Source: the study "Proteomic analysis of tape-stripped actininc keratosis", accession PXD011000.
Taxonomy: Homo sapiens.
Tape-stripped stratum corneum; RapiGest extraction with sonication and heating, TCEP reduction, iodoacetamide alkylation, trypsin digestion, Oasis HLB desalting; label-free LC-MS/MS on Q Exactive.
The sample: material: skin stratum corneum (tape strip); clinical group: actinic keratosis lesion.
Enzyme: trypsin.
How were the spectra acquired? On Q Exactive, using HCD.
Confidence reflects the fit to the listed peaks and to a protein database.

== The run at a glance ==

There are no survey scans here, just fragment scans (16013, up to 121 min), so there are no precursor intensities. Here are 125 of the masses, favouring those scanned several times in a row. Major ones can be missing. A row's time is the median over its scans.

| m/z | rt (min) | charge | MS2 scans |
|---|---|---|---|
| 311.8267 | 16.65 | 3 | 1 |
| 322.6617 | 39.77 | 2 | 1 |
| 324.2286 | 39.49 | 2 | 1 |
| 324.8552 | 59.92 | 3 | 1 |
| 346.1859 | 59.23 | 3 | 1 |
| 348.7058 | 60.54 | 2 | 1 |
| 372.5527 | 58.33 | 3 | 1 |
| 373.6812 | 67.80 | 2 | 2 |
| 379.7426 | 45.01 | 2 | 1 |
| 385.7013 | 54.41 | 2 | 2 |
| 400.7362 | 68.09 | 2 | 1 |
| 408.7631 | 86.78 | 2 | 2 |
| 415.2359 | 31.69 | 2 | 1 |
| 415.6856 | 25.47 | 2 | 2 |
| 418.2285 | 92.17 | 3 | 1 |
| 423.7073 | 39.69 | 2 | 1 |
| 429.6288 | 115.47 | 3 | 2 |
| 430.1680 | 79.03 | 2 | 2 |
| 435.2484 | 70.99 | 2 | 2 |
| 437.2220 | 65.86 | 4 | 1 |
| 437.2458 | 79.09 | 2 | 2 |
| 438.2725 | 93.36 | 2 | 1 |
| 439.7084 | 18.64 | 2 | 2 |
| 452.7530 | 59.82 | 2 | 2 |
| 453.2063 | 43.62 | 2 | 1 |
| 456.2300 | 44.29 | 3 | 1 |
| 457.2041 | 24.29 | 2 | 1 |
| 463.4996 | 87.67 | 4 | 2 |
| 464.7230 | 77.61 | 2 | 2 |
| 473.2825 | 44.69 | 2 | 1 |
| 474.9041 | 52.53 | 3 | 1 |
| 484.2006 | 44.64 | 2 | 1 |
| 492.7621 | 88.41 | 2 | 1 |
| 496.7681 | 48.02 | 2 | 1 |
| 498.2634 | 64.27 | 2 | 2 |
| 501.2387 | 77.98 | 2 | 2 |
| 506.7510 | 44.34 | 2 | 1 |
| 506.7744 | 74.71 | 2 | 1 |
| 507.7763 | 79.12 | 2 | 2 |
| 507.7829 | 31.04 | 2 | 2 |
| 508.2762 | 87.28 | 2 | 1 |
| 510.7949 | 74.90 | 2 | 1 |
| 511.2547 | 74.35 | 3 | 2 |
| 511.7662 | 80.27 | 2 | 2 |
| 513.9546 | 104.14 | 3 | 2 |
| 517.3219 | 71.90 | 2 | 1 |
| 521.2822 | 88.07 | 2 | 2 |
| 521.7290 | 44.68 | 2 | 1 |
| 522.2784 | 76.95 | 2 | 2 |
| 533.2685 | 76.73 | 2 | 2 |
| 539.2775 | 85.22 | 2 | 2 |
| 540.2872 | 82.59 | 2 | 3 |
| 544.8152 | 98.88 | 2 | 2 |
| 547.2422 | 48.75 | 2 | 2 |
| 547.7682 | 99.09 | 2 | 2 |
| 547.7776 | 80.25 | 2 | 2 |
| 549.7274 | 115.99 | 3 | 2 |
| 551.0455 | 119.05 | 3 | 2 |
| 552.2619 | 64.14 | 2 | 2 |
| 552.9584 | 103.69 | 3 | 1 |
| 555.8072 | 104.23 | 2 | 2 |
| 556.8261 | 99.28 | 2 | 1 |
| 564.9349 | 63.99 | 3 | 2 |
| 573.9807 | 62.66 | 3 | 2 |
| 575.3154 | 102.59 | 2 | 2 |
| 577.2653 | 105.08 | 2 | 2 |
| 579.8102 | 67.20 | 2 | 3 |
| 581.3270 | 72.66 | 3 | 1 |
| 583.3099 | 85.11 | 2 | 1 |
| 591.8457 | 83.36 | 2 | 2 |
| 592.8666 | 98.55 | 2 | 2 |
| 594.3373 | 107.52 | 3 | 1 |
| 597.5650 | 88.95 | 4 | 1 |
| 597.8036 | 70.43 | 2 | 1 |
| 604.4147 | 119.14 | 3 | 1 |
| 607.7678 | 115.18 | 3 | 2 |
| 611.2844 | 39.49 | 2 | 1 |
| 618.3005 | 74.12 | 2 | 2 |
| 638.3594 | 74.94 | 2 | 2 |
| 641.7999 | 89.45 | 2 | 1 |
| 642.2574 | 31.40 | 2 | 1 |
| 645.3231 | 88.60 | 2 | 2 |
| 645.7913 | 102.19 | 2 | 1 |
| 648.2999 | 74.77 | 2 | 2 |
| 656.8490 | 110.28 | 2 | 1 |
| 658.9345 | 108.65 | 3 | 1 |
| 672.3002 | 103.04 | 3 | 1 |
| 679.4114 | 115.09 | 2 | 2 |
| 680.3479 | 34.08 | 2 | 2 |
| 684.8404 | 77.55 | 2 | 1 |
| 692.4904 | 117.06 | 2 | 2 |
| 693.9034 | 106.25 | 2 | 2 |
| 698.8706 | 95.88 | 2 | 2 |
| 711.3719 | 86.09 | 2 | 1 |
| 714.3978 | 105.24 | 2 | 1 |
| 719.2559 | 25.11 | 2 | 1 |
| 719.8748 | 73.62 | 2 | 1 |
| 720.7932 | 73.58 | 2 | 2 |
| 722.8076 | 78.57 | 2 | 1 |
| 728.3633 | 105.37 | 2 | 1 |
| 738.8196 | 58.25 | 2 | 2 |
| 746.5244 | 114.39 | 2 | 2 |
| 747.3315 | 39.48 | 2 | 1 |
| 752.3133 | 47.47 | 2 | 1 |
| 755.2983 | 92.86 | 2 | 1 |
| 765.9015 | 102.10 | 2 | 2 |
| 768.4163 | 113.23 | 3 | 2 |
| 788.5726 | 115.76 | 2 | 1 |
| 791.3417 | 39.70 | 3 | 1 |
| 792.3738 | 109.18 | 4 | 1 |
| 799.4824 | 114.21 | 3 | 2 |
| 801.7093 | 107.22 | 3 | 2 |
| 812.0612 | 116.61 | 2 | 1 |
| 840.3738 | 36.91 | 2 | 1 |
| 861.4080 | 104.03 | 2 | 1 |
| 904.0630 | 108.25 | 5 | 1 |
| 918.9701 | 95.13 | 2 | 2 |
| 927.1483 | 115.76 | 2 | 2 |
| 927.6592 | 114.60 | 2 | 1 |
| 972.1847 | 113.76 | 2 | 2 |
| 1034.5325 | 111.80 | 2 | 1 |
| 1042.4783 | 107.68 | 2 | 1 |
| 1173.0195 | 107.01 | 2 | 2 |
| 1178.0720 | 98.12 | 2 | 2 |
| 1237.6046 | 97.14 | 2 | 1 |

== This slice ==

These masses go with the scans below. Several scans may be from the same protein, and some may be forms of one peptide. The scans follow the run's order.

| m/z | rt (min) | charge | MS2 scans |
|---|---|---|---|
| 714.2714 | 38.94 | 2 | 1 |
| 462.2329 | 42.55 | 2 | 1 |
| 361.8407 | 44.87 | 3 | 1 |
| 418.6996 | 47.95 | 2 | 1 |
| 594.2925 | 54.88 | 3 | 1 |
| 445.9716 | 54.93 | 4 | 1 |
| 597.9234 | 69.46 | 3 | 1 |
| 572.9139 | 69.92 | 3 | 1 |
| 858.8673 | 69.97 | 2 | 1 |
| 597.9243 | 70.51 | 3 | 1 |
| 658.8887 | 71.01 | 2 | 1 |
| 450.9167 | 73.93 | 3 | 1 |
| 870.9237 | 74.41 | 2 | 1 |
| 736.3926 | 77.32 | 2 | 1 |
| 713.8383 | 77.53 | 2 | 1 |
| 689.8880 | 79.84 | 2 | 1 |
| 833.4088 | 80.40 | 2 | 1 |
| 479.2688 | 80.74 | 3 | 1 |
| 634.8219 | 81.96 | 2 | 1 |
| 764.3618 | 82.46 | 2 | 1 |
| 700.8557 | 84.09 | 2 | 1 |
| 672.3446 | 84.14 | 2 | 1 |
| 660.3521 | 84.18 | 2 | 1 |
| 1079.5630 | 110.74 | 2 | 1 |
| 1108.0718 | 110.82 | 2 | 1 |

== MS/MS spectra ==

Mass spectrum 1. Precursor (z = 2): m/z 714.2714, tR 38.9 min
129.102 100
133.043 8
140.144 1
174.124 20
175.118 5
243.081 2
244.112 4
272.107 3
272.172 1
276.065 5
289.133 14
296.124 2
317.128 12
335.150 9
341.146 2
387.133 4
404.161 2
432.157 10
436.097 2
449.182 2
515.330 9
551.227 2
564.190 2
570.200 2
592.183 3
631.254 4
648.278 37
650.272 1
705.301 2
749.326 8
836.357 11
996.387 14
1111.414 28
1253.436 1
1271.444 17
Annotation:
  129.10 a1+
  133.04 imm C(cam)
  175.12 y1+
  276.07 internal C[+57.0215]D
  289.13 a2+
  317.13 b2+
  335.15 y2+
  404.16 a3+
  432.16 b3+
  436.10 internal C[+57.0215]DC[+57.0215]
  551.23 y4+
  564.19 a4+
  592.18 b4+
  631.25 y5-NH3+
  648.28 y5+
  749.33 y6+
  836.36 y7+
  996.39 y8+
  1111.41 y9+
  1271.44 y10+
Assignment: [+57.0215]-VC[+57.0215]DC[+57.0215]STPSEC[+57.0215]R
Conf.: fairly high

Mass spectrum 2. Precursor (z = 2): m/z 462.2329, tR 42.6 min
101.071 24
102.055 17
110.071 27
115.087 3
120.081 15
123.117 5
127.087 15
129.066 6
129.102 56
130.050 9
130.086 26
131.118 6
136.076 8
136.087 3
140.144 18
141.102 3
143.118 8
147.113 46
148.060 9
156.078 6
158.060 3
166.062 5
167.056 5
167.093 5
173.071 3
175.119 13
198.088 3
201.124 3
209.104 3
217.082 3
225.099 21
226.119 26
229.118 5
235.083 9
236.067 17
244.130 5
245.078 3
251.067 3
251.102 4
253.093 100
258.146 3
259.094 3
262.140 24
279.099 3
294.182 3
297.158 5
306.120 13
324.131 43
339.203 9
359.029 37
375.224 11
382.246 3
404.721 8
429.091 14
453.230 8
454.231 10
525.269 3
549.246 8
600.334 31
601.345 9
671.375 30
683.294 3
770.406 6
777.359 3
Annotation:
  101.07 imm Q
  110.07 imm H
  129.10 y1-H2O+
  130.09 y1-NH3+
  147.11 y1+
  201.12 internal ID-CO
  209.10 internal HA
  225.10 a2+
  226.12 internal PQ
  229.12 internal ID
  235.08 b2-H2O+
  244.13 y2-H2O+
  253.09 b2+
  262.14 y2+
  297.16 internal APQ
  306.12 b3-H2O+
  324.13 b3+
  339.20 internal PQI
  375.22 y3+
  404.72 y7++
  453.23 parent-H2O++
  454.23 internal PQID
  549.25 b5+
  600.33 y5+
  671.38 y6+
  777.36 b7+
Assignment: DHAPQIDK
Conf.: high

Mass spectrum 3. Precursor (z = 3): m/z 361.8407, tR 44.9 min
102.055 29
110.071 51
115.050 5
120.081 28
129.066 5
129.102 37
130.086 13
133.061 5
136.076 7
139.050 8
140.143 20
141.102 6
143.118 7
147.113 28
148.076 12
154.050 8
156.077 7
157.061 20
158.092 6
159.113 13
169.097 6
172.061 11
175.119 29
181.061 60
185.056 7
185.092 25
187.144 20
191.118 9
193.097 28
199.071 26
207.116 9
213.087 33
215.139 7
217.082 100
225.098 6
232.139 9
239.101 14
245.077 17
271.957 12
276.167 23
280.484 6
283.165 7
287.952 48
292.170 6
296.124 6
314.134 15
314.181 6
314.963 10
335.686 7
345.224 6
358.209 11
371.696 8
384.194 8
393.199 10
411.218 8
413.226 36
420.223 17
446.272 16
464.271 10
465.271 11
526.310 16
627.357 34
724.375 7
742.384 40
Annotation:
  102.06 imm E
  110.07 imm H
  158.09 y1-NH3+
  175.12 y1+
  207.12 y3++
  217.08 a2+
  245.08 b2+
  276.17 y2+
  280.48 y7+++
  314.13 a3+
  314.18 y5++
  371.70 y6++
  411.22 y7-H2O++
  413.23 y3+
  420.22 y7++
  526.31 y4+
  627.36 y5+
  724.38 y6-H2O+
  742.38 y6+
Assignment: DEPDTLHTR
Conf.: high

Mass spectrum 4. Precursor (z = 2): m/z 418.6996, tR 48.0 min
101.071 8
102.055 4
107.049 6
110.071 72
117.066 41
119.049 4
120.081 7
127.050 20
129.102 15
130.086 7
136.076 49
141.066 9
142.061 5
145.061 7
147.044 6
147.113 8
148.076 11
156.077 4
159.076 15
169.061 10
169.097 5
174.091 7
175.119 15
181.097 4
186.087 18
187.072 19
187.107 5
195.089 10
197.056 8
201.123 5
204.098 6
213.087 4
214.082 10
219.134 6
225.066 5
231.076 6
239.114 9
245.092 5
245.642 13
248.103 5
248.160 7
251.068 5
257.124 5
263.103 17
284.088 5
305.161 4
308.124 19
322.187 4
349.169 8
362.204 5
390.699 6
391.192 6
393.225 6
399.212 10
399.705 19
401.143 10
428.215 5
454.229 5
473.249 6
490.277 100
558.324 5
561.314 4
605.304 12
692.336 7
Annotation:
  117.07 a1+
  120.08 imm F
  145.06 b1+
  175.12 y1+
  204.10 a2+
  214.08 b2-H2O+
  245.64 y4++
  305.16 y2-NH3+
  322.19 y2+
  393.23 y3+
  473.25 y4-NH3+
  490.28 y4+
  605.30 y5+
  692.34 y6+
Assignment: [+57.0215]-SSDPAFR
Conf.: fairly high

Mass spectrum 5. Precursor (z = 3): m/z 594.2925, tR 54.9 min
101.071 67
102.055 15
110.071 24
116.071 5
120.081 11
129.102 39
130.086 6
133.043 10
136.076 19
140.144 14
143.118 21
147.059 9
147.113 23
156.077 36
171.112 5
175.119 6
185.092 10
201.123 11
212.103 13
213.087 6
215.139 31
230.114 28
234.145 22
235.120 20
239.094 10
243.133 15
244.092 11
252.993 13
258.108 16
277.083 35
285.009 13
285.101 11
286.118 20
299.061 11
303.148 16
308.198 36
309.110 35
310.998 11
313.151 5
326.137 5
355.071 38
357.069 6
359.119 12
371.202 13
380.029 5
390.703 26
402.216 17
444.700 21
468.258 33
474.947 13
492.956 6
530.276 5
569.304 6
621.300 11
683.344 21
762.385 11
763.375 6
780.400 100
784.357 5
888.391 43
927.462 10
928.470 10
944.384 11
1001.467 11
Annotation:
  101.07 imm Q
  110.07 imm H
  129.10 y1-H2O+
  130.09 y1-NH3+
  147.06 a1+
  147.11 y1+
  234.15 y2+
  286.12 b2-NH3+
  303.15 b2+
  313.15 internal PNT
  359.12 internal DQD
  371.20 y3+
  390.70 y7++
  402.22 b3+
  444.70 b7++
  468.26 y4+
  530.28 b4+
  569.30 y5+
  683.34 y6+
  762.39 y7-H2O+
  763.38 y7-NH3+
  780.40 y7+
  888.39 b7+
  1001.47 b8+
Assignment: [+43.0058]-MKVQDQDLPNTPHSK
Conf.: fairly high

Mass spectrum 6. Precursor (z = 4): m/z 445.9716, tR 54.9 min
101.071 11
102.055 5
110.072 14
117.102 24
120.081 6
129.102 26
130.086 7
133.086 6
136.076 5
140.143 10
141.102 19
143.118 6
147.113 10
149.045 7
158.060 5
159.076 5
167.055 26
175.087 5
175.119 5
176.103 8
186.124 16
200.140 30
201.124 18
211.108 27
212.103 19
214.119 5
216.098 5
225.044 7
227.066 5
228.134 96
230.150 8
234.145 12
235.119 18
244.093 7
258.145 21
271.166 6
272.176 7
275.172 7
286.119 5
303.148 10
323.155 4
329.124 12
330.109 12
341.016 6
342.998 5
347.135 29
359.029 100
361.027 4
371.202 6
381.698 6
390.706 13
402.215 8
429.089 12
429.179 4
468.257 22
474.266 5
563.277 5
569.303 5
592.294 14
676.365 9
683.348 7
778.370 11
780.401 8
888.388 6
Same neutral mass as scan 5, in a different charge state and at about the same time. The peaks in common include scan 5's y1+, y2+, y3+, y4+, y5+, y6+, y7+ and y7++.
Annotation:
  101.07 imm Q
  110.07 imm H
  129.10 y1-H2O+
  130.09 y1-NH3+
  147.11 y1+
  234.15 y2+
  286.12 b2-NH3+
  303.15 b2+
  323.16 b5++
  371.20 y3+
  381.70 y7-H2O++
  390.71 y7++
  402.22 b3+
  468.26 y4+
  569.30 y5+
  683.35 y6+
  780.40 y7+
  888.39 b7+
Assignment: [+43.0058]-MKVQDQDLPNTPHSK
Conf.: fairly high

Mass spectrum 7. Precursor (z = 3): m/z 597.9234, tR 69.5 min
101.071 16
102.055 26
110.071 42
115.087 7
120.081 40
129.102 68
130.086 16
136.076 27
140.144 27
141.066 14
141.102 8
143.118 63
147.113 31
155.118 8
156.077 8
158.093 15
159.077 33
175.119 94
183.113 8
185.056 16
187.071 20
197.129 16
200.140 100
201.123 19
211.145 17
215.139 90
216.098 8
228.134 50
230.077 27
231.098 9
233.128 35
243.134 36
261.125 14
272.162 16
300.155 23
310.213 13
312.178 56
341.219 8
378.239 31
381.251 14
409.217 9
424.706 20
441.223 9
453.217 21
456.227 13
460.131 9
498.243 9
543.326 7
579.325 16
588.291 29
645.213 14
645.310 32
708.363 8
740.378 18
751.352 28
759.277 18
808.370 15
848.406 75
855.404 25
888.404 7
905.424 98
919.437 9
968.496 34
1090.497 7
Annotation:
  102.06 imm E
  110.07 imm H
  120.08 imm F
  136.08 imm Y
  143.12 a1+
  158.09 y1-NH3+
  175.12 y1+
  272.16 a2+
  300.16 b2+
  312.18 y2+
  424.71 y6++
  441.22 y3+
  460.13 internal DDND
  588.29 y4+
  751.35 y5+
  759.28 b6+
  848.41 y6+
  919.44 y7+
Assignment: [+57.0215]-IEDDNDNAPYFEHR
Conf.: low
Other possibilities: IEDDNDNAPYFE[+57.0215]HR [very low]; IE[+57.0215]DDNDNAPYFEHR [very low]

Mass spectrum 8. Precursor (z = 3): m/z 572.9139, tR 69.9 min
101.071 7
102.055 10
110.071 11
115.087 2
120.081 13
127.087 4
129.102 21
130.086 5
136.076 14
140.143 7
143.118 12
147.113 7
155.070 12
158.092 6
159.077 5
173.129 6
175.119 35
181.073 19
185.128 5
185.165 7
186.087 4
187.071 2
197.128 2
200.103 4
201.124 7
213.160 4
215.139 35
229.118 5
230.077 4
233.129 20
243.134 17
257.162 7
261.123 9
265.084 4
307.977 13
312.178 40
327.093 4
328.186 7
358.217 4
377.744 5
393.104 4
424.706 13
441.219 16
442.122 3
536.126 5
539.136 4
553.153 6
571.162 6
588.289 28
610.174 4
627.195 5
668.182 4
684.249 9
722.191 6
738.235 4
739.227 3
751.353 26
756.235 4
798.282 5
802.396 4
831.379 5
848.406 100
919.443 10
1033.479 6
Annotation:
  102.06 imm E
  110.07 imm H
  120.08 imm F
  136.08 imm Y
  158.09 y1-NH3+
  175.12 y1+
  186.09 internal NA
  215.14 a2+
  230.08 internal DN
  233.13 internal PY-CO
  243.13 b2+
  261.12 internal PY
  312.18 y2+
  327.09 internal D[-18.0106]DN
  424.71 y6++
  441.22 y3+
  442.12 internal D[-18.0106]DND
  588.29 y4+
  684.25 b6+
  751.35 y5+
  831.38 y6-NH3+
  848.41 y6+
  919.44 y7+
  1033.48 y8+
Assignment: IED[-18.0106]DNDNAPYFEHR
Conf.: very low
Other possibilities: IEDDND[-18.0106]NAPYFEHR [very low]; IEDD[-18.0106]NDNAPYFEHR [very low]

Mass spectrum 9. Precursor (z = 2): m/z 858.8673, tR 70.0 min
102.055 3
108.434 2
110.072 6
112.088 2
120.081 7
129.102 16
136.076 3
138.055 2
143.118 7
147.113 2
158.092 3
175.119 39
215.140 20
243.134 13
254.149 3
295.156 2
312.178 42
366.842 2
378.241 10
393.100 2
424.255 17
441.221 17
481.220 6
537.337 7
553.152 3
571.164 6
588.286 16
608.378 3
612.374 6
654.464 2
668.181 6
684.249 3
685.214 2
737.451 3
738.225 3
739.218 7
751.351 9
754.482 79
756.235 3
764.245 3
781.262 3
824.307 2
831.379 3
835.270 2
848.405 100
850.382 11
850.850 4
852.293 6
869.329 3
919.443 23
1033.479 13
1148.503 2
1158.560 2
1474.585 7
Annotation:
  102.06 imm E
  110.07 imm H
  112.09 imm R-NH3
  120.08 imm F
  136.08 imm Y
  158.09 y1-NH3+
  175.12 y1+
  215.14 a2+
  243.13 b2+
  312.18 y2+
  441.22 y3+
  588.29 y4+
  684.25 b6+
  751.35 y5+
  781.26 b7-NH3+
  831.38 y6-NH3+
  848.41 y6+
  852.29 b8-NH3+
  869.33 b8+
  919.44 y7+
  1033.48 y8+
  1148.50 y9+
  1474.59 y12+
Assignment: IED[-18.0106]DNDNAPYFEHR
Conf.: low
Other possibilities: IEDD[-18.0106]NDNAPYFEHR [low]

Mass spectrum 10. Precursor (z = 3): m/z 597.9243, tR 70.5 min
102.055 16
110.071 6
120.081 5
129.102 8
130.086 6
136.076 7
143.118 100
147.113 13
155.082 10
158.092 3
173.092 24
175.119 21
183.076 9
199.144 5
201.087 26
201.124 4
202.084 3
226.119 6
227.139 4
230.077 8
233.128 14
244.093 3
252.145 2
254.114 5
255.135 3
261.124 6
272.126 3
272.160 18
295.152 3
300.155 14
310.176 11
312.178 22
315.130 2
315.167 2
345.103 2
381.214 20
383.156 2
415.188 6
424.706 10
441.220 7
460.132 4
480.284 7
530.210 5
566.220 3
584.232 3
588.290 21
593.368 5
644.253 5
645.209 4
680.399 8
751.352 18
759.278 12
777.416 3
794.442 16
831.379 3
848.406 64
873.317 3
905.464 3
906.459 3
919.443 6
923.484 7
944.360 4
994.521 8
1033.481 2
Annotation:
  102.06 imm E
  110.07 imm H
  120.08 imm F
  136.08 imm Y
  143.12 a1+
  158.09 y1-NH3+
  175.12 y1+
  202.08 internal DN-CO
  230.08 internal DN
  233.13 internal PY-CO
  261.12 internal PY
  272.16 a2+
  295.15 y2-NH3+
  300.16 b2+
  312.18 y2+
  345.10 internal DDN
  424.71 y6++
  441.22 y3+
  460.13 internal DDND
  530.21 b4+
  588.29 y4+
  644.25 b5+
  751.35 y5+
  759.28 b6+
  831.38 y6-NH3+
  848.41 y6+
  873.32 b7+
  919.44 y7+
  944.36 b8+
  1033.48 y8+
Assignment: [+57.0215]-IEDDNDNAPYFEHR
Conf.: medium

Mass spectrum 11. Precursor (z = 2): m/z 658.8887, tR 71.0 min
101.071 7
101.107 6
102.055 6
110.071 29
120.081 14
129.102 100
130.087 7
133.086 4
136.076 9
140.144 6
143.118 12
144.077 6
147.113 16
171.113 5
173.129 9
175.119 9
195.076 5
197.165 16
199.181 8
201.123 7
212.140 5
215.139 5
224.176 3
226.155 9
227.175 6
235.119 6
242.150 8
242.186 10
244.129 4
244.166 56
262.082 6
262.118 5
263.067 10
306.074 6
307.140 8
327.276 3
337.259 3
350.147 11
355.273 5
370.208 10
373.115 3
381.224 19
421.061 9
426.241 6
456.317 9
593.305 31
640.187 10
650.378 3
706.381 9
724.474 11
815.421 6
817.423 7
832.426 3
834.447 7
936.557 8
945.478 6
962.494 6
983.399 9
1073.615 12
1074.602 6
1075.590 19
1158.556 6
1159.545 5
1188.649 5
Annotation:
  101.07 imm Q
  101.11 a1+
  110.07 imm H
  129.10 y1-H2O+
  130.09 y1-NH3+
  147.11 y1+
  199.18 internal IL-CO
  224.18 b2-H2O+
  226.16 y2-H2O+
  227.18 internal IL
  235.12 internal HP
  242.15 internal LQ
  242.19 b2+
  244.17 y2+
  327.28 a3+
  337.26 b3-H2O+
  350.15 internal PDH
  355.27 b3+
  370.21 internal LQQ
  381.22 y3+
  593.31 y5+
  650.38 parent-NH3++
  706.38 y6+
  724.47 b6+
  817.42 y7-NH3+
  834.45 y7+
  936.56 b8+
  945.48 y8-NH3+
  962.49 y8+
  1073.62 b9+
  1075.59 y9+
Assignment: KILQQIPDHPK
Conf.: high

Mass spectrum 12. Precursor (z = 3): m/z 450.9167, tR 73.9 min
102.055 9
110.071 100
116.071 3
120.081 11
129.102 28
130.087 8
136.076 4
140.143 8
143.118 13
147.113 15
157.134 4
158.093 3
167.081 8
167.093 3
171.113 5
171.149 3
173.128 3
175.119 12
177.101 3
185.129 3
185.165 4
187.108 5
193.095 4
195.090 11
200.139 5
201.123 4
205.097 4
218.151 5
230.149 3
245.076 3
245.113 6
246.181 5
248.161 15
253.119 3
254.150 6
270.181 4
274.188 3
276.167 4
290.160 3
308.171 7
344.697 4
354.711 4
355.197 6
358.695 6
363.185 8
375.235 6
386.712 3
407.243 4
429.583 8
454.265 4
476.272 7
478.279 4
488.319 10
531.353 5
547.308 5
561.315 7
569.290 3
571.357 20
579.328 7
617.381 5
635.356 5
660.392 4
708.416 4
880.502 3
Annotation:
  110.07 imm H
  158.09 y1-NH3+
  167.09 a2+
  175.12 y1+
  195.09 b2+
  270.18 internal GLV
  274.19 y2+
  290.16 b3-H2O+
  308.17 b3+
  354.71 y6-CH4SO++
  358.70 b7++
  375.24 y3+
  386.71 y6++
  407.24 b4+
  429.58 parent-CH4SO+++
  478.28 b5+
  488.32 y4+
  561.32 b6-H2O+
  571.36 y5-CH4SO+
  579.33 b6+
  635.36 y5+
  708.42 y6-CH4SO+
  880.50 y8-CH4SO+
Assignment: HGLVATHM[+15.9949]LTVR
Conf.: high

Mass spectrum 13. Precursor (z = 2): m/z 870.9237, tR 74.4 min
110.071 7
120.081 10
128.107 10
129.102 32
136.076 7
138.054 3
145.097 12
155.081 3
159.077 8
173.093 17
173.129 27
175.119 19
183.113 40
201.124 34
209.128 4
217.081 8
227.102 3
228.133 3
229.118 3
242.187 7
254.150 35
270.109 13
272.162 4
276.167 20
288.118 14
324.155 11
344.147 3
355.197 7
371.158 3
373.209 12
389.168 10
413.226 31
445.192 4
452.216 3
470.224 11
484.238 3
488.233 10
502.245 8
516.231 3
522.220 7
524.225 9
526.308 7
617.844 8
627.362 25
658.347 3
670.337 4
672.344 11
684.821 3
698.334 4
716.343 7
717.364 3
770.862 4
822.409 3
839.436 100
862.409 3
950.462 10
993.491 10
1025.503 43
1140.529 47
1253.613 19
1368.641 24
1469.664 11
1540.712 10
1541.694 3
Compared with scan 3, this peptide measures about 657.33 Da heavier. The peaks in common include scan 3's y1+, y2+, y3+, y4+ and y5+.
Annotation:
  110.07 imm H
  145.10 internal TA-CO
  155.08 internal TA-H2O
  173.09 internal TA
  173.13 a2+
  175.12 y1+
  183.11 b2-H2O+
  201.12 b2+
  217.08 internal TD
  229.12 internal DL
  254.15 b3-H2O+
  270.11 internal ATD-H2O
  272.16 b3+
  276.17 y2+
  288.12 internal ATD
  344.15 internal DLD
  355.20 b4-H2O+
  373.21 b4+
  389.17 internal TATD
  413.23 y3+
  445.19 internal TDLD
  470.22 b5-H2O+
  488.23 b5+
  526.31 y4+
  627.36 y5+
  684.82 y11++
  698.33 b7-H2O+
  716.34 b7+
  770.86 y13++
  822.41 y7-NH3+
  839.44 y7+
  862.41 parent-NH3++
  1025.50 y8+
  1140.53 y9+
  1253.61 y10+
  1368.64 y11+
  1540.71 y13+
Assignment: VTATDLDE[+57.0215]PDTLHTR
Conf.: fairly high

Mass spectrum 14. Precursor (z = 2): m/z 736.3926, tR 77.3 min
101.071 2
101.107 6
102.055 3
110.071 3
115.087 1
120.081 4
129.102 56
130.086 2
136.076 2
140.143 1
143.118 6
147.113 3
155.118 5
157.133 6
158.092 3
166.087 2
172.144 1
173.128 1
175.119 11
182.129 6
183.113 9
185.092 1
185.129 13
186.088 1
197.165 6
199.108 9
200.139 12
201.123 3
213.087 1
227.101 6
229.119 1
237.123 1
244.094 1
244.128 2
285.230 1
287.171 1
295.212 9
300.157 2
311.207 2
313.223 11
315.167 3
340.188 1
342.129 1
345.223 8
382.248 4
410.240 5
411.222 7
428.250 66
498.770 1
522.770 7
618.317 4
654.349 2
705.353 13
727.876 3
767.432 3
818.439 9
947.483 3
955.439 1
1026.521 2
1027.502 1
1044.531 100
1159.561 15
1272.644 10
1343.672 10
Annotation:
  101.11 a1+
  102.06 imm E
  157.13 internal AL-CO
  158.09 y1-NH3+
  172.14 a2+
  173.13 internal IS-CO
  175.12 y1+
  182.13 b2-H2O+
  183.11 b2-NH3+
  185.09 internal DP-CO
  185.13 internal AL
  199.11 internal PE-CO
  200.14 b2+
  201.12 internal IS
  213.09 internal DP
  227.10 internal PE
  229.12 internal LD
  244.09 internal GEG
  285.23 a3+
  295.21 b3-H2O+
  300.16 internal ALD
  313.22 b3+
  340.19 internal PEI
  342.13 internal DPE
  345.22 y3+
  410.24 b4-H2O+
  411.22 b4-NH3+
  428.25 b4+
  522.77 y10++
  618.32 y6+
  654.35 b6+
  705.35 y7+
  727.88 parent-NH3++
  767.43 b7+
  818.44 y8+
  947.48 y9+
  1026.52 y10-H2O+
  1027.50 y10-NH3+
  1044.53 y10+
  1159.56 y11+
  1272.64 y12+
  1343.67 y13+
Assignment: KALDPEISSGEGLR
Conf.: high

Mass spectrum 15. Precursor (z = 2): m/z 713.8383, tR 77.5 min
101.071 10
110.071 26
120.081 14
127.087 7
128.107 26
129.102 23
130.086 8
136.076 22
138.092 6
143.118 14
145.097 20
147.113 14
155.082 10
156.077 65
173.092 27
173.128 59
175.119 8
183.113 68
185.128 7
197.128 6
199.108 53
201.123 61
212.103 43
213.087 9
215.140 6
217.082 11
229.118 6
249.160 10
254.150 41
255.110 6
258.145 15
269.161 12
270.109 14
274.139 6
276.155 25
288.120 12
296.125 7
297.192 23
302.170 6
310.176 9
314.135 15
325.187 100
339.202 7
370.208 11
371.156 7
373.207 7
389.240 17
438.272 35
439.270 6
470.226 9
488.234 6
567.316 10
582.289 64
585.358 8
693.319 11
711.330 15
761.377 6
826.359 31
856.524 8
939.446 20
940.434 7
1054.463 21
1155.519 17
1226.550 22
Compared with scan 13, this peptide measures about 314.17 Da lighter. Shared peaks include scan 13's b2+, b4+ and b5+. Shifted by that mass: that scan's y8+ to 711.33 (y6+ here), y9+ to 826.36 (y7+ here), y10+ to 939.45 (y8+ here), y11+ to 1054.46 (y9+ here), y13+ to 1226.55 (y11+ here).
Annotation:
  110.07 imm H
  145.10 internal TA-CO
  155.08 internal TA-H2O
  156.08 y1+
  173.09 internal TA
  173.13 a2+
  183.11 b2-H2O+
  197.13 internal TL-H2O
  201.12 b2+
  213.09 internal PD
  215.14 internal TL
  217.08 internal TD
  229.12 internal DL
  254.15 b3-H2O+
  269.16 y2+
  270.11 internal ATD-H2O
  274.14 internal TAT
  288.12 internal ATD
  296.13 internal PDT-H2O
  314.14 internal PDT
  370.21 y3+
  373.21 b4+
  470.23 y8++
  488.23 b5+
  582.29 y5+
  693.32 y6-H2O+
  711.33 y6+
  826.36 y7+
  939.45 y8+
  1054.46 y9+
  1155.52 y10+
  1226.55 y11+
Assignment: VTATDLDEPDTLH
Conf.: high

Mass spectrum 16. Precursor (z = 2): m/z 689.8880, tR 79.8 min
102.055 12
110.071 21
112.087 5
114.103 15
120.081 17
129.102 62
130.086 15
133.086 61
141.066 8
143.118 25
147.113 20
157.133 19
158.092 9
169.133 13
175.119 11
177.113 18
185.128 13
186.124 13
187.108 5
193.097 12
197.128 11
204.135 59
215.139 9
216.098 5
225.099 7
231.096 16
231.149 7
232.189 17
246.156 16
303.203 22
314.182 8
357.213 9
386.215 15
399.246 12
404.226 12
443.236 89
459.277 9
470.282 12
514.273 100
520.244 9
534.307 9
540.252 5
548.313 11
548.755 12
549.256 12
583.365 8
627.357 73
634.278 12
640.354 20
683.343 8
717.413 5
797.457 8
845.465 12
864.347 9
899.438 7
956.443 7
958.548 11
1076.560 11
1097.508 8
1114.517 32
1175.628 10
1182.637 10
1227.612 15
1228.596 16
Annotation:
  102.06 imm E
  110.07 imm H
  129.10 y1-H2O+
  130.09 y1-NH3+
  147.11 y1+
  169.13 a2+
  186.12 y2-H2O+
  187.11 y2-NH3+
  197.13 b2+
  204.14 y2+
  303.20 y3+
  534.31 b5+
  548.31 y10++
  640.35 y12++
  717.41 y7+
  845.47 y8+
  958.55 y9+
  1076.56 b10+
  1175.63 b11+
  1182.64 y11+
Assignment: VPSHLQAETLVGK
Conf.: high

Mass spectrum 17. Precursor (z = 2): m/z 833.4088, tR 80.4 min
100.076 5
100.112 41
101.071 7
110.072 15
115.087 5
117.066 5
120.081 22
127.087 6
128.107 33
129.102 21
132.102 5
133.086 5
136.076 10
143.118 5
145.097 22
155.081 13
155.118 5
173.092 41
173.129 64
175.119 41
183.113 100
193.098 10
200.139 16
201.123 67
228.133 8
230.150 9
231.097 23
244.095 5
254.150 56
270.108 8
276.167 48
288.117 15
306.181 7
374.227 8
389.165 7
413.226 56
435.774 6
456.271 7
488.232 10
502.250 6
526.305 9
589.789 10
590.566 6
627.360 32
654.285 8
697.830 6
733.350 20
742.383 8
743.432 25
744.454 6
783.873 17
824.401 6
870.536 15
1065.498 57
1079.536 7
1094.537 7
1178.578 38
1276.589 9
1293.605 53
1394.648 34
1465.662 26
Compared with scan 13, the neutral mass is about 75.03 Da lighter. Recurring here: scan 13's b2+, b5+, y1+, y2+, y3+, y4+ and y5+. Moved by the same mass, divided by the ion's charge: scan 13's y9+ to 1065.50, y10+ to 1178.58, y11+ to 1293.61, y13++ to 733.35.
Annotation:
  110.07 imm H
  145.10 internal TA-CO
  155.08 internal TA-H2O
  173.09 internal TA
  173.13 a2+
  175.12 y1+
  183.11 b2-H2O+
  201.12 b2+
  254.15 b3-H2O+
  270.11 internal ATD-H2O
  276.17 y2+
  288.12 internal ATD
  389.17 internal TATD
  413.23 y3+
  488.23 b5+
  526.31 y4+
  589.79 y10++
  627.36 y5+
  697.83 y12++
  733.35 y13++
  742.38 y6+
  783.87 y14++
  824.40 parent-H2O++
  1065.50 y9+
  1178.58 y10+
  1276.59 y11-NH3+
  1293.61 y11+
  1394.65 y12+
Assignment: VTATDLD[-18.0106]EPDTLHTR
Conf.: low
Other possibilities: VTATDLDE[-18.0106]PDTLHTR [very low]; VTATDLDEPD[-18.0106]TLHTR [very low]

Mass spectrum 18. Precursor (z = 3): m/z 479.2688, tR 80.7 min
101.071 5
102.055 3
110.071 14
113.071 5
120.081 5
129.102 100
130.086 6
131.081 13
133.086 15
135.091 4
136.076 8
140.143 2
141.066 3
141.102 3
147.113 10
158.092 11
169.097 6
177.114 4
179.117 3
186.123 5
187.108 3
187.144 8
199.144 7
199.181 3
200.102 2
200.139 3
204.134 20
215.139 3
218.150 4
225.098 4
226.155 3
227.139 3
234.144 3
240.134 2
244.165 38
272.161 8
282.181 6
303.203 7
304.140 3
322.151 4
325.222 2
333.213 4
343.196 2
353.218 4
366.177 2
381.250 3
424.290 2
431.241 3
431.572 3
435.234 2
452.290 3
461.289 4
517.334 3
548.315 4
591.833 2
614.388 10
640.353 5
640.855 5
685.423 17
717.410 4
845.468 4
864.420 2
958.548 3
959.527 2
Relative to scan 16, the neutral mass is about 57.02 Da heavier. Shared peaks include scan 16's y1+, y2+, y3+, y7+, y8+, y9+, y10++ and y12++.
Annotation:
  101.07 imm Q
  102.06 imm E
  110.07 imm H
  129.10 a1+
  130.09 y1-NH3+
  147.11 y1+
  186.12 y2-H2O+
  187.11 y2-NH3+
  187.14 internal TL-CO
  200.10 internal QA
  204.13 y2+
  215.14 internal TL
  225.10 internal SH
  226.16 a2+
  303.20 y3+
  304.14 internal PSH-H2O
  322.15 internal PSH
  435.23 internal PSHL
  517.33 y5+
  548.32 y10++
  591.83 y11++
  640.35 y12++
  640.86 y12++ M+1
  717.41 y7+
  845.47 y8+
  958.55 y9+
Assignment: [+57.0215]-VPSHLQAETLVGK
Conf.: fairly high

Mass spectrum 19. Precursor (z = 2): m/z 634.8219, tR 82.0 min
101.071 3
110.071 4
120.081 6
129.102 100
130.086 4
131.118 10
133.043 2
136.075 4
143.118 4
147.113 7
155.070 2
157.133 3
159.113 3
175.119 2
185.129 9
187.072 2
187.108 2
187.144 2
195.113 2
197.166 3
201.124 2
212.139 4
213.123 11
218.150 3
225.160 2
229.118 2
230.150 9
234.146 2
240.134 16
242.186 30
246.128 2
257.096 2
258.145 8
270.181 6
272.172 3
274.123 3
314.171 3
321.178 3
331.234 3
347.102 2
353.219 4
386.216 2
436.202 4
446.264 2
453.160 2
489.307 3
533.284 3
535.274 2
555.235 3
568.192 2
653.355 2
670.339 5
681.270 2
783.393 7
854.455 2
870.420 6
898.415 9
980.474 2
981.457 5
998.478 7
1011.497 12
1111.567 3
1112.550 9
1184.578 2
Annotation:
  129.10 a1+
  130.09 y1-NH3+
  136.08 imm Y
  147.11 y1+
  157.13 internal IA-CO
  185.13 internal IA
  201.12 y2-NH3+
  218.15 y2+
  229.12 internal ID
  230.15 a2+
  240.13 b2-H2O+
  258.15 b2+
  331.23 y3+
  353.22 b3-H2O+
  446.26 y4+
  453.16 internal DSSY
  783.39 y7+
  898.42 y8+
  1011.50 y9+
  1112.55 y10+
Assignment: [+57.0215]-VTIDSSYDIAK
Conf.: fairly high

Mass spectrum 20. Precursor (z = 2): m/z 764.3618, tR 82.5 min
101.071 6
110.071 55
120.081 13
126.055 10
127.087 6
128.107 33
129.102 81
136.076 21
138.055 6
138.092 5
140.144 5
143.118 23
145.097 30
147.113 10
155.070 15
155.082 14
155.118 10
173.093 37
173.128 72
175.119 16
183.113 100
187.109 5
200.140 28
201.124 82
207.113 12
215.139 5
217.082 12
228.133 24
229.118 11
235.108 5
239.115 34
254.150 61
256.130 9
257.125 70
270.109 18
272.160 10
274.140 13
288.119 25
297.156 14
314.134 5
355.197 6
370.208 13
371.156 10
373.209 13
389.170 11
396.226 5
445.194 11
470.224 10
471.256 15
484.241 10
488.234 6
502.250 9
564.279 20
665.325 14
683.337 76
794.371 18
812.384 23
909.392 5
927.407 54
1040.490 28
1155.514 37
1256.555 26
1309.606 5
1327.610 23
Relative to scan 15, the neutral mass is about 101.05 Da heavier. Shared peaks include scan 15's b2+, b4+ and b5+. Shifted by that mass: scan 15's y1+ to 257.13 (y2+ here), y2+ to 370.21 (y3+ here), y3+ to 471.26 (y4+ here), y5+ to 683.34 (y6+ here), y6+ to 812.38 (y7+ here).
Annotation:
  110.07 imm H
  145.10 internal TA-CO
  155.08 internal TA-H2O
  173.09 internal TA
  173.13 a2+
  183.11 b2-H2O+
  201.12 b2+
  215.14 internal TL
  217.08 internal TD
  229.12 internal DL
  239.12 y2-H2O+
  254.15 b3-H2O+
  256.13 internal TAT-H2O
  257.13 y2+
  270.11 internal ATD-H2O
  272.16 b3+
  274.14 internal TAT
  288.12 internal ATD
  314.13 internal PDT
  355.20 b4-H2O+
  370.21 y3+
  373.21 b4+
  389.17 internal TATD
  445.19 internal TDLD
  470.22 b5-H2O+
  471.26 y4+
  488.23 b5+
  564.28 internal PDTLH
  665.33 y6-H2O+
  683.34 y6+
  794.37 y7-H2O+
  812.38 y7+
  909.39 y8-H2O+
  927.41 y8+
  1040.49 y9+
  1155.51 y10+
  1256.56 y11+
  1309.61 y12-H2O+
  1327.61 y12+
Assignment: VTATDLDEPDTLHT
Conf.: high

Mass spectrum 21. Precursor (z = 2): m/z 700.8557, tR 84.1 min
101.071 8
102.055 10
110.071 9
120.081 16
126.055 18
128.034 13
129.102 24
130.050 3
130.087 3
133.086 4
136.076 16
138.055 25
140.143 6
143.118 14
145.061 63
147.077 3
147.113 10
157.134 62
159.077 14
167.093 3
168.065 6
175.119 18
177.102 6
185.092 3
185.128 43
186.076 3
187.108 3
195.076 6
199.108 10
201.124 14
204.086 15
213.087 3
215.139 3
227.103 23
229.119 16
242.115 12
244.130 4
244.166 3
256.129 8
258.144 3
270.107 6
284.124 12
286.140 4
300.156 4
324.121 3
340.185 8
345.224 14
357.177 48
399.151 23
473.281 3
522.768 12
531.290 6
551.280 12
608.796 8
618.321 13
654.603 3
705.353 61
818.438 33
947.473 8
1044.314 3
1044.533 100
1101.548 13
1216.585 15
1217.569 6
Relative to scan 14, the neutral mass is about 71.07 Da lighter. Shared peaks include scan 14's y1+, y3+, y6+, y7+, y8+, y9+, y10+ and y10++. Moved by the same mass: scan 14's b4+ to 357.18 (b3+ here).
Annotation:
  102.06 imm E
  145.06 internal SG
  157.13 a2+
  175.12 y1+
  185.13 b2+
  199.11 internal PE-CO
  201.12 internal IS
  227.10 internal PE
  242.12 internal D[+57.0215]P-CO
  258.14 internal LD[+57.0215]-CO
  270.11 internal D[+57.0215]P
  286.14 internal LD[+57.0215]
  300.16 internal EGL
  340.19 internal PEI
  345.22 y3+
  357.18 b3+
  399.15 internal D[+57.0215]PE
  522.77 y10++
  531.29 y5+
  608.80 y11++
  618.32 y6+
  705.35 y7+
  818.44 y8+
  947.47 y9+
  1044.53 y10+
  1216.59 y11+
Assignment: ALD[+57.0215]PEISSGEGLR
Conf.: medium

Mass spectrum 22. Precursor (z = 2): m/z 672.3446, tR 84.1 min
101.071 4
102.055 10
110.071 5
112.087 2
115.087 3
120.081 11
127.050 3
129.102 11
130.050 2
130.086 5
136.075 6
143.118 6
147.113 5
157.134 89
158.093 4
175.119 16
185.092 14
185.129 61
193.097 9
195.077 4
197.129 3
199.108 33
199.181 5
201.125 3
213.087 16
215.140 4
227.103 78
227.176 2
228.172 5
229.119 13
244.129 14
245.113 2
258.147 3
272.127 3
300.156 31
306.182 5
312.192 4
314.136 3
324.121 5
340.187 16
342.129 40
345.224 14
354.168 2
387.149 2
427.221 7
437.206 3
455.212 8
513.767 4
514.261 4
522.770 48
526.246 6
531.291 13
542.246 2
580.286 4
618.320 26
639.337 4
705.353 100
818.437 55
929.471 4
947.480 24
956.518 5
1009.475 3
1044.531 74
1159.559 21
Relative to scan 14, this peptide measures about 128.10 Da lighter. Shared peaks include scan 14's y3+, y6+, y7+, y8+, y9+, y10+, y10++ and y11+. Moved by the same mass: scan 14's b3+ to 185.13 (b2+ here), b4+ to 300.16 (b3+ here), b6+ to 526.25 (b5+ here), b7+ to 639.34 (b6+ here).
Annotation:
  102.06 imm E
  112.09 imm R-NH3
  157.13 a2+
  158.09 y1-NH3+
  175.12 y1+
  185.09 internal DP-CO
  185.13 b2+
  199.11 internal PE-CO
  201.13 internal IS
  213.09 internal DP
  227.10 internal PE
  229.12 internal LD
  300.16 b3+
  324.12 internal DPE-H2O
  340.19 internal PEI
  342.13 internal DPE
  345.22 y3+
  427.22 internal PEIS
  455.21 internal LDPE
  513.77 y10-H2O++
  514.26 y5-NH3+
  522.77 y10++
  526.25 b5+
  531.29 y5+
  580.29 y11++
  618.32 y6+
  639.34 b6+
  705.35 y7+
  818.44 y8+
  929.47 y9-H2O+
  947.48 y9+
  1044.53 y10+
  1159.56 y11+
Assignment: ALDPEISSGEGLR
Conf.: high

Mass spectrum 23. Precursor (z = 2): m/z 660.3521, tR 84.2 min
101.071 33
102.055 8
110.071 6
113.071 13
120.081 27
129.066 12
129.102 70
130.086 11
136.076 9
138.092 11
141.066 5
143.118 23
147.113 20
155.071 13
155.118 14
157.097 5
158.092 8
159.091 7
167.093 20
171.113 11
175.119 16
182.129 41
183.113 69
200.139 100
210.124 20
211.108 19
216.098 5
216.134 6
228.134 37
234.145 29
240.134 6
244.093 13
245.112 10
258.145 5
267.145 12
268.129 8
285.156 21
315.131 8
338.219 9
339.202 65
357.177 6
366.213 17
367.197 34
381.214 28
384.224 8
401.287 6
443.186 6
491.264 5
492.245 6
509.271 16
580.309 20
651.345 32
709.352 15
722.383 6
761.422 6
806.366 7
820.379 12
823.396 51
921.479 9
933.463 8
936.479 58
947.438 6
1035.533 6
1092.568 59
Annotation:
  101.07 a1+
  102.06 imm E
  120.08 imm F
  129.10 y1-H2O+
  130.09 y1-NH3+
  147.11 y1+
  157.10 internal VG
  200.14 a2+
  210.12 b2-H2O+
  211.11 b2-NH3+
  216.10 internal NE-CO
  216.13 y2-H2O+
  228.13 b2+
  234.15 y2+
  244.09 internal NE
  267.15 b3-H2O+
  268.13 b3-NH3+
  285.16 b3+
  315.13 internal NEA
  357.18 internal INE
  366.21 b4-H2O+
  367.20 b4-NH3+
  381.21 y3+
  384.22 b4+
  443.19 internal NEAQ
  491.26 y4-H2O+
  492.25 y4-NH3+
  509.27 y4+
  580.31 y5+
  651.35 parent-H2O++
  709.35 y6+
  722.38 b7-H2O+
  806.37 y7-NH3+
  823.40 y7+
  921.48 b9-H2O+
  936.48 y8+
  1092.57 y10+
Assignment: QVGVINEAQFSK
Conf.: high

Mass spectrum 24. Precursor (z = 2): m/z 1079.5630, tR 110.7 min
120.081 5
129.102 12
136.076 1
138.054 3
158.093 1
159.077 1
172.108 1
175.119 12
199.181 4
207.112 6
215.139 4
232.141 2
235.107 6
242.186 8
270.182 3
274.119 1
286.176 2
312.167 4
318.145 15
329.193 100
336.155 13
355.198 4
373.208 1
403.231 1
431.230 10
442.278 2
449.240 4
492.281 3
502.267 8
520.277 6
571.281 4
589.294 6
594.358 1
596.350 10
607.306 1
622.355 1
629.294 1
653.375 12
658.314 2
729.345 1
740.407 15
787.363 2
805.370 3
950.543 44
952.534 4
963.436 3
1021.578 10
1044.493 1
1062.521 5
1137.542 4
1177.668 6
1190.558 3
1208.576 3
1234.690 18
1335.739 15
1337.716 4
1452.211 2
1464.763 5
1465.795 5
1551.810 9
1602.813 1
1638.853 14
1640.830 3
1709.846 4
Annotation:
  120.08 imm F
  158.09 y1-NH3+
  159.08 internal AS
  175.12 y1+
  207.11 a2+
  215.14 internal TL
  232.14 y2+
  235.11 b2+
  286.18 internal TLA
  312.17 y3-NH3+
  318.15 b3-H2O+
  329.19 y3+
  336.16 b3+
  355.20 internal PISG
  373.21 internal TLAS
  431.23 b4-H2O+
  442.28 y4+
  449.24 b4+
  492.28 a5+
  502.27 b5-H2O+
  520.28 b5+
  589.29 b6-H2O+
  596.35 y6+
  607.31 b6+
  653.38 y7+
  740.41 y8+
  805.37 b8-H2O+
  950.54 y10+
  963.44 b10-H2O+
  1021.58 y11+
  1062.52 b11-H2O+
  1137.54 b12+
  1177.67 y13+
  1190.56 b13-H2O+
  1208.58 b13+
  1234.69 y14+
  1335.74 y15+
  1551.81 y17+
  1638.85 y18+
Assignment: SFTLASSETGVGAPISGPGIPGR
Conf.: high

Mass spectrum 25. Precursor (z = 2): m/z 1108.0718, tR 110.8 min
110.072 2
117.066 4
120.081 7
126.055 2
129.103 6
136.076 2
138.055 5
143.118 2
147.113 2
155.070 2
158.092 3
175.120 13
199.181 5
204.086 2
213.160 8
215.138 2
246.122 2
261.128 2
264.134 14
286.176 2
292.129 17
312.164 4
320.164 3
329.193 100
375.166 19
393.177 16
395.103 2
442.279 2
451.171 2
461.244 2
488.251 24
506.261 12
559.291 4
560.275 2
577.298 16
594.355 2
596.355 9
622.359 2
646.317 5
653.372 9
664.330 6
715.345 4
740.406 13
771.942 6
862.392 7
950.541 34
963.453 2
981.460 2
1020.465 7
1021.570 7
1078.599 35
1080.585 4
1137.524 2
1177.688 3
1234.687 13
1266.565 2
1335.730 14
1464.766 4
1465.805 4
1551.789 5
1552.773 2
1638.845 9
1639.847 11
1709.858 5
Against scan 24, the neutral mass is about 57.02 Da heavier. Recurring here: that scan's y7+, y8+, y10+, y11+, y14+, y15+, y17+ and y18+. Shifted by that mass: scan 24's b2+ to 292.13, b3+ to 393.18, b4+ to 506.26, b5+ to 577.30, b6+ to 664.33.
Annotation:
  117.07 a1+
  120.08 imm F
  158.09 y1-NH3+
  175.12 y1+
  215.14 internal TL
  264.13 a2+
  286.18 internal TLA
  292.13 b2+
  312.16 y3-NH3+
  329.19 y3+
  375.17 b3-H2O+
  393.18 b3+
  442.28 y4+
  488.25 b4-H2O+
  506.26 b4+
  559.29 b5-H2O+
  577.30 b5+
  596.36 y6+
  646.32 b6-H2O+
  653.37 y7+
  664.33 b6+
  740.41 y8+
  862.39 b8-H2O+
  950.54 y10+
  963.45 b9-H2O+
  981.46 b9+
  1020.47 b10-H2O+
  1021.57 y11+
  1078.60 y12+
  1234.69 y14+
  1335.73 y15+
  1464.77 y16+
  1551.79 y17+
  1638.85 y18+
  1639.85 y18+ M+1
  1709.86 y19+
Assignment: [+57.0215]-SFTLASSETGVGAPISGPGIPGR
Conf.: medium

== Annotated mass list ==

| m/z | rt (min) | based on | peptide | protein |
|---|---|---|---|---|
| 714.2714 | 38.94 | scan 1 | [+57.0215]-VC[+57.0215]DC[+57.0215]STPSEC[+57.0215]R | DSC1 |
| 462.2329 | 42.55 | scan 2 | DHAPQIDK | DSC1 |
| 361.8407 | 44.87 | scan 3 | DEPDTLHTR | DSC1 |
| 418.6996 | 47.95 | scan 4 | [+57.0215]-SSDPAFR | DSC1 |
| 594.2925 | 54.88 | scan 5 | [+43.0058]-MKVQDQDLPNTPHSK | DSC1 |
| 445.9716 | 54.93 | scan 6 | [+43.0058]-MKVQDQDLPNTPHSK | DSC1 |
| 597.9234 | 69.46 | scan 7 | [+57.0215]-IEDDNDNAPYFEHR (uncertain) | DSC1, if the peptide is right |
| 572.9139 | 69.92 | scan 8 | IED[-18.0106]DNDNAPYFEHR (site uncertain) | DSC1 |
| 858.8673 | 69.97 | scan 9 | IED[-18.0106]DNDNAPYFEHR (site uncertain) | DSC1 |
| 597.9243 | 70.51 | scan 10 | [+57.0215]-IEDDNDNAPYFEHR (uncertain) | DSC1, if the peptide is right |
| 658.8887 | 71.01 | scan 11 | KILQQIPDHPK | DSC1 |
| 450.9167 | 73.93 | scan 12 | HGLVATHM[+15.9949]LTVR | DSC1 |
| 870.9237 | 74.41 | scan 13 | VTATDLDE[+57.0215]PDTLHTR | DSC1 |
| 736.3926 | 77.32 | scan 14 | KALDPEISSGEGLR | DSC1 |
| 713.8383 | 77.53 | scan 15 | VTATDLDEPDTLH | DSC1 |
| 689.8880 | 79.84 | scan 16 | VPSHLQAETLVGK | DSC1 |
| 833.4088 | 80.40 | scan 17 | VTATDLD[-18.0106]EPDTLHTR (site uncertain) | DSC1 |
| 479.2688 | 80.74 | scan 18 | [+57.0215]-VPSHLQAETLVGK | DSC1 |
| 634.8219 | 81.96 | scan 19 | [+57.0215]-VTIDSSYDIAK | CHI3L1 |
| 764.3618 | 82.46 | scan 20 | VTATDLDEPDTLHT | DSC1 |
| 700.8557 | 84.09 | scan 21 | ALD[+57.0215]PEISSGEGLR (uncertain) | DSC1, if the peptide is right |
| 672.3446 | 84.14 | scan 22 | ALDPEISSGEGLR | DSC1 |
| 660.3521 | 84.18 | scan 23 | QVGVINEAQFSK | DSC1 |
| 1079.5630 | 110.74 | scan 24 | SFTLASSETGVGAPISGPGIPGR | CHI3L1 |
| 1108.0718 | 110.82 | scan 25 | [+57.0215]-SFTLASSETGVGAPISGPGIPGR (uncertain) | CHI3L1, if the peptide is right |

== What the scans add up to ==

- Scans 1, 2, 3, 4, 5, 6, 8, 9, 11, 12, 13, 14, 15, 16, 17, 18, 20, 22 and 23: 15 peptides of Desmocollin-1 (DSC1, Q08554). These scans cover residues 37-49, 64-70, 232-245, 264-278, 282-292, 375-389, 433-444, 494-507, 572-579 and 652-674 of its 894 residues. Scans 7, 10 and 21 may belong here too.
- Scans 19 and 24: 2 peptides of Chitinase-3-like protein 1 (CHI3L1, P36222). These scans cover residues 183-193 and 264-286 of its 383 residues. Scan 25 may belong here too.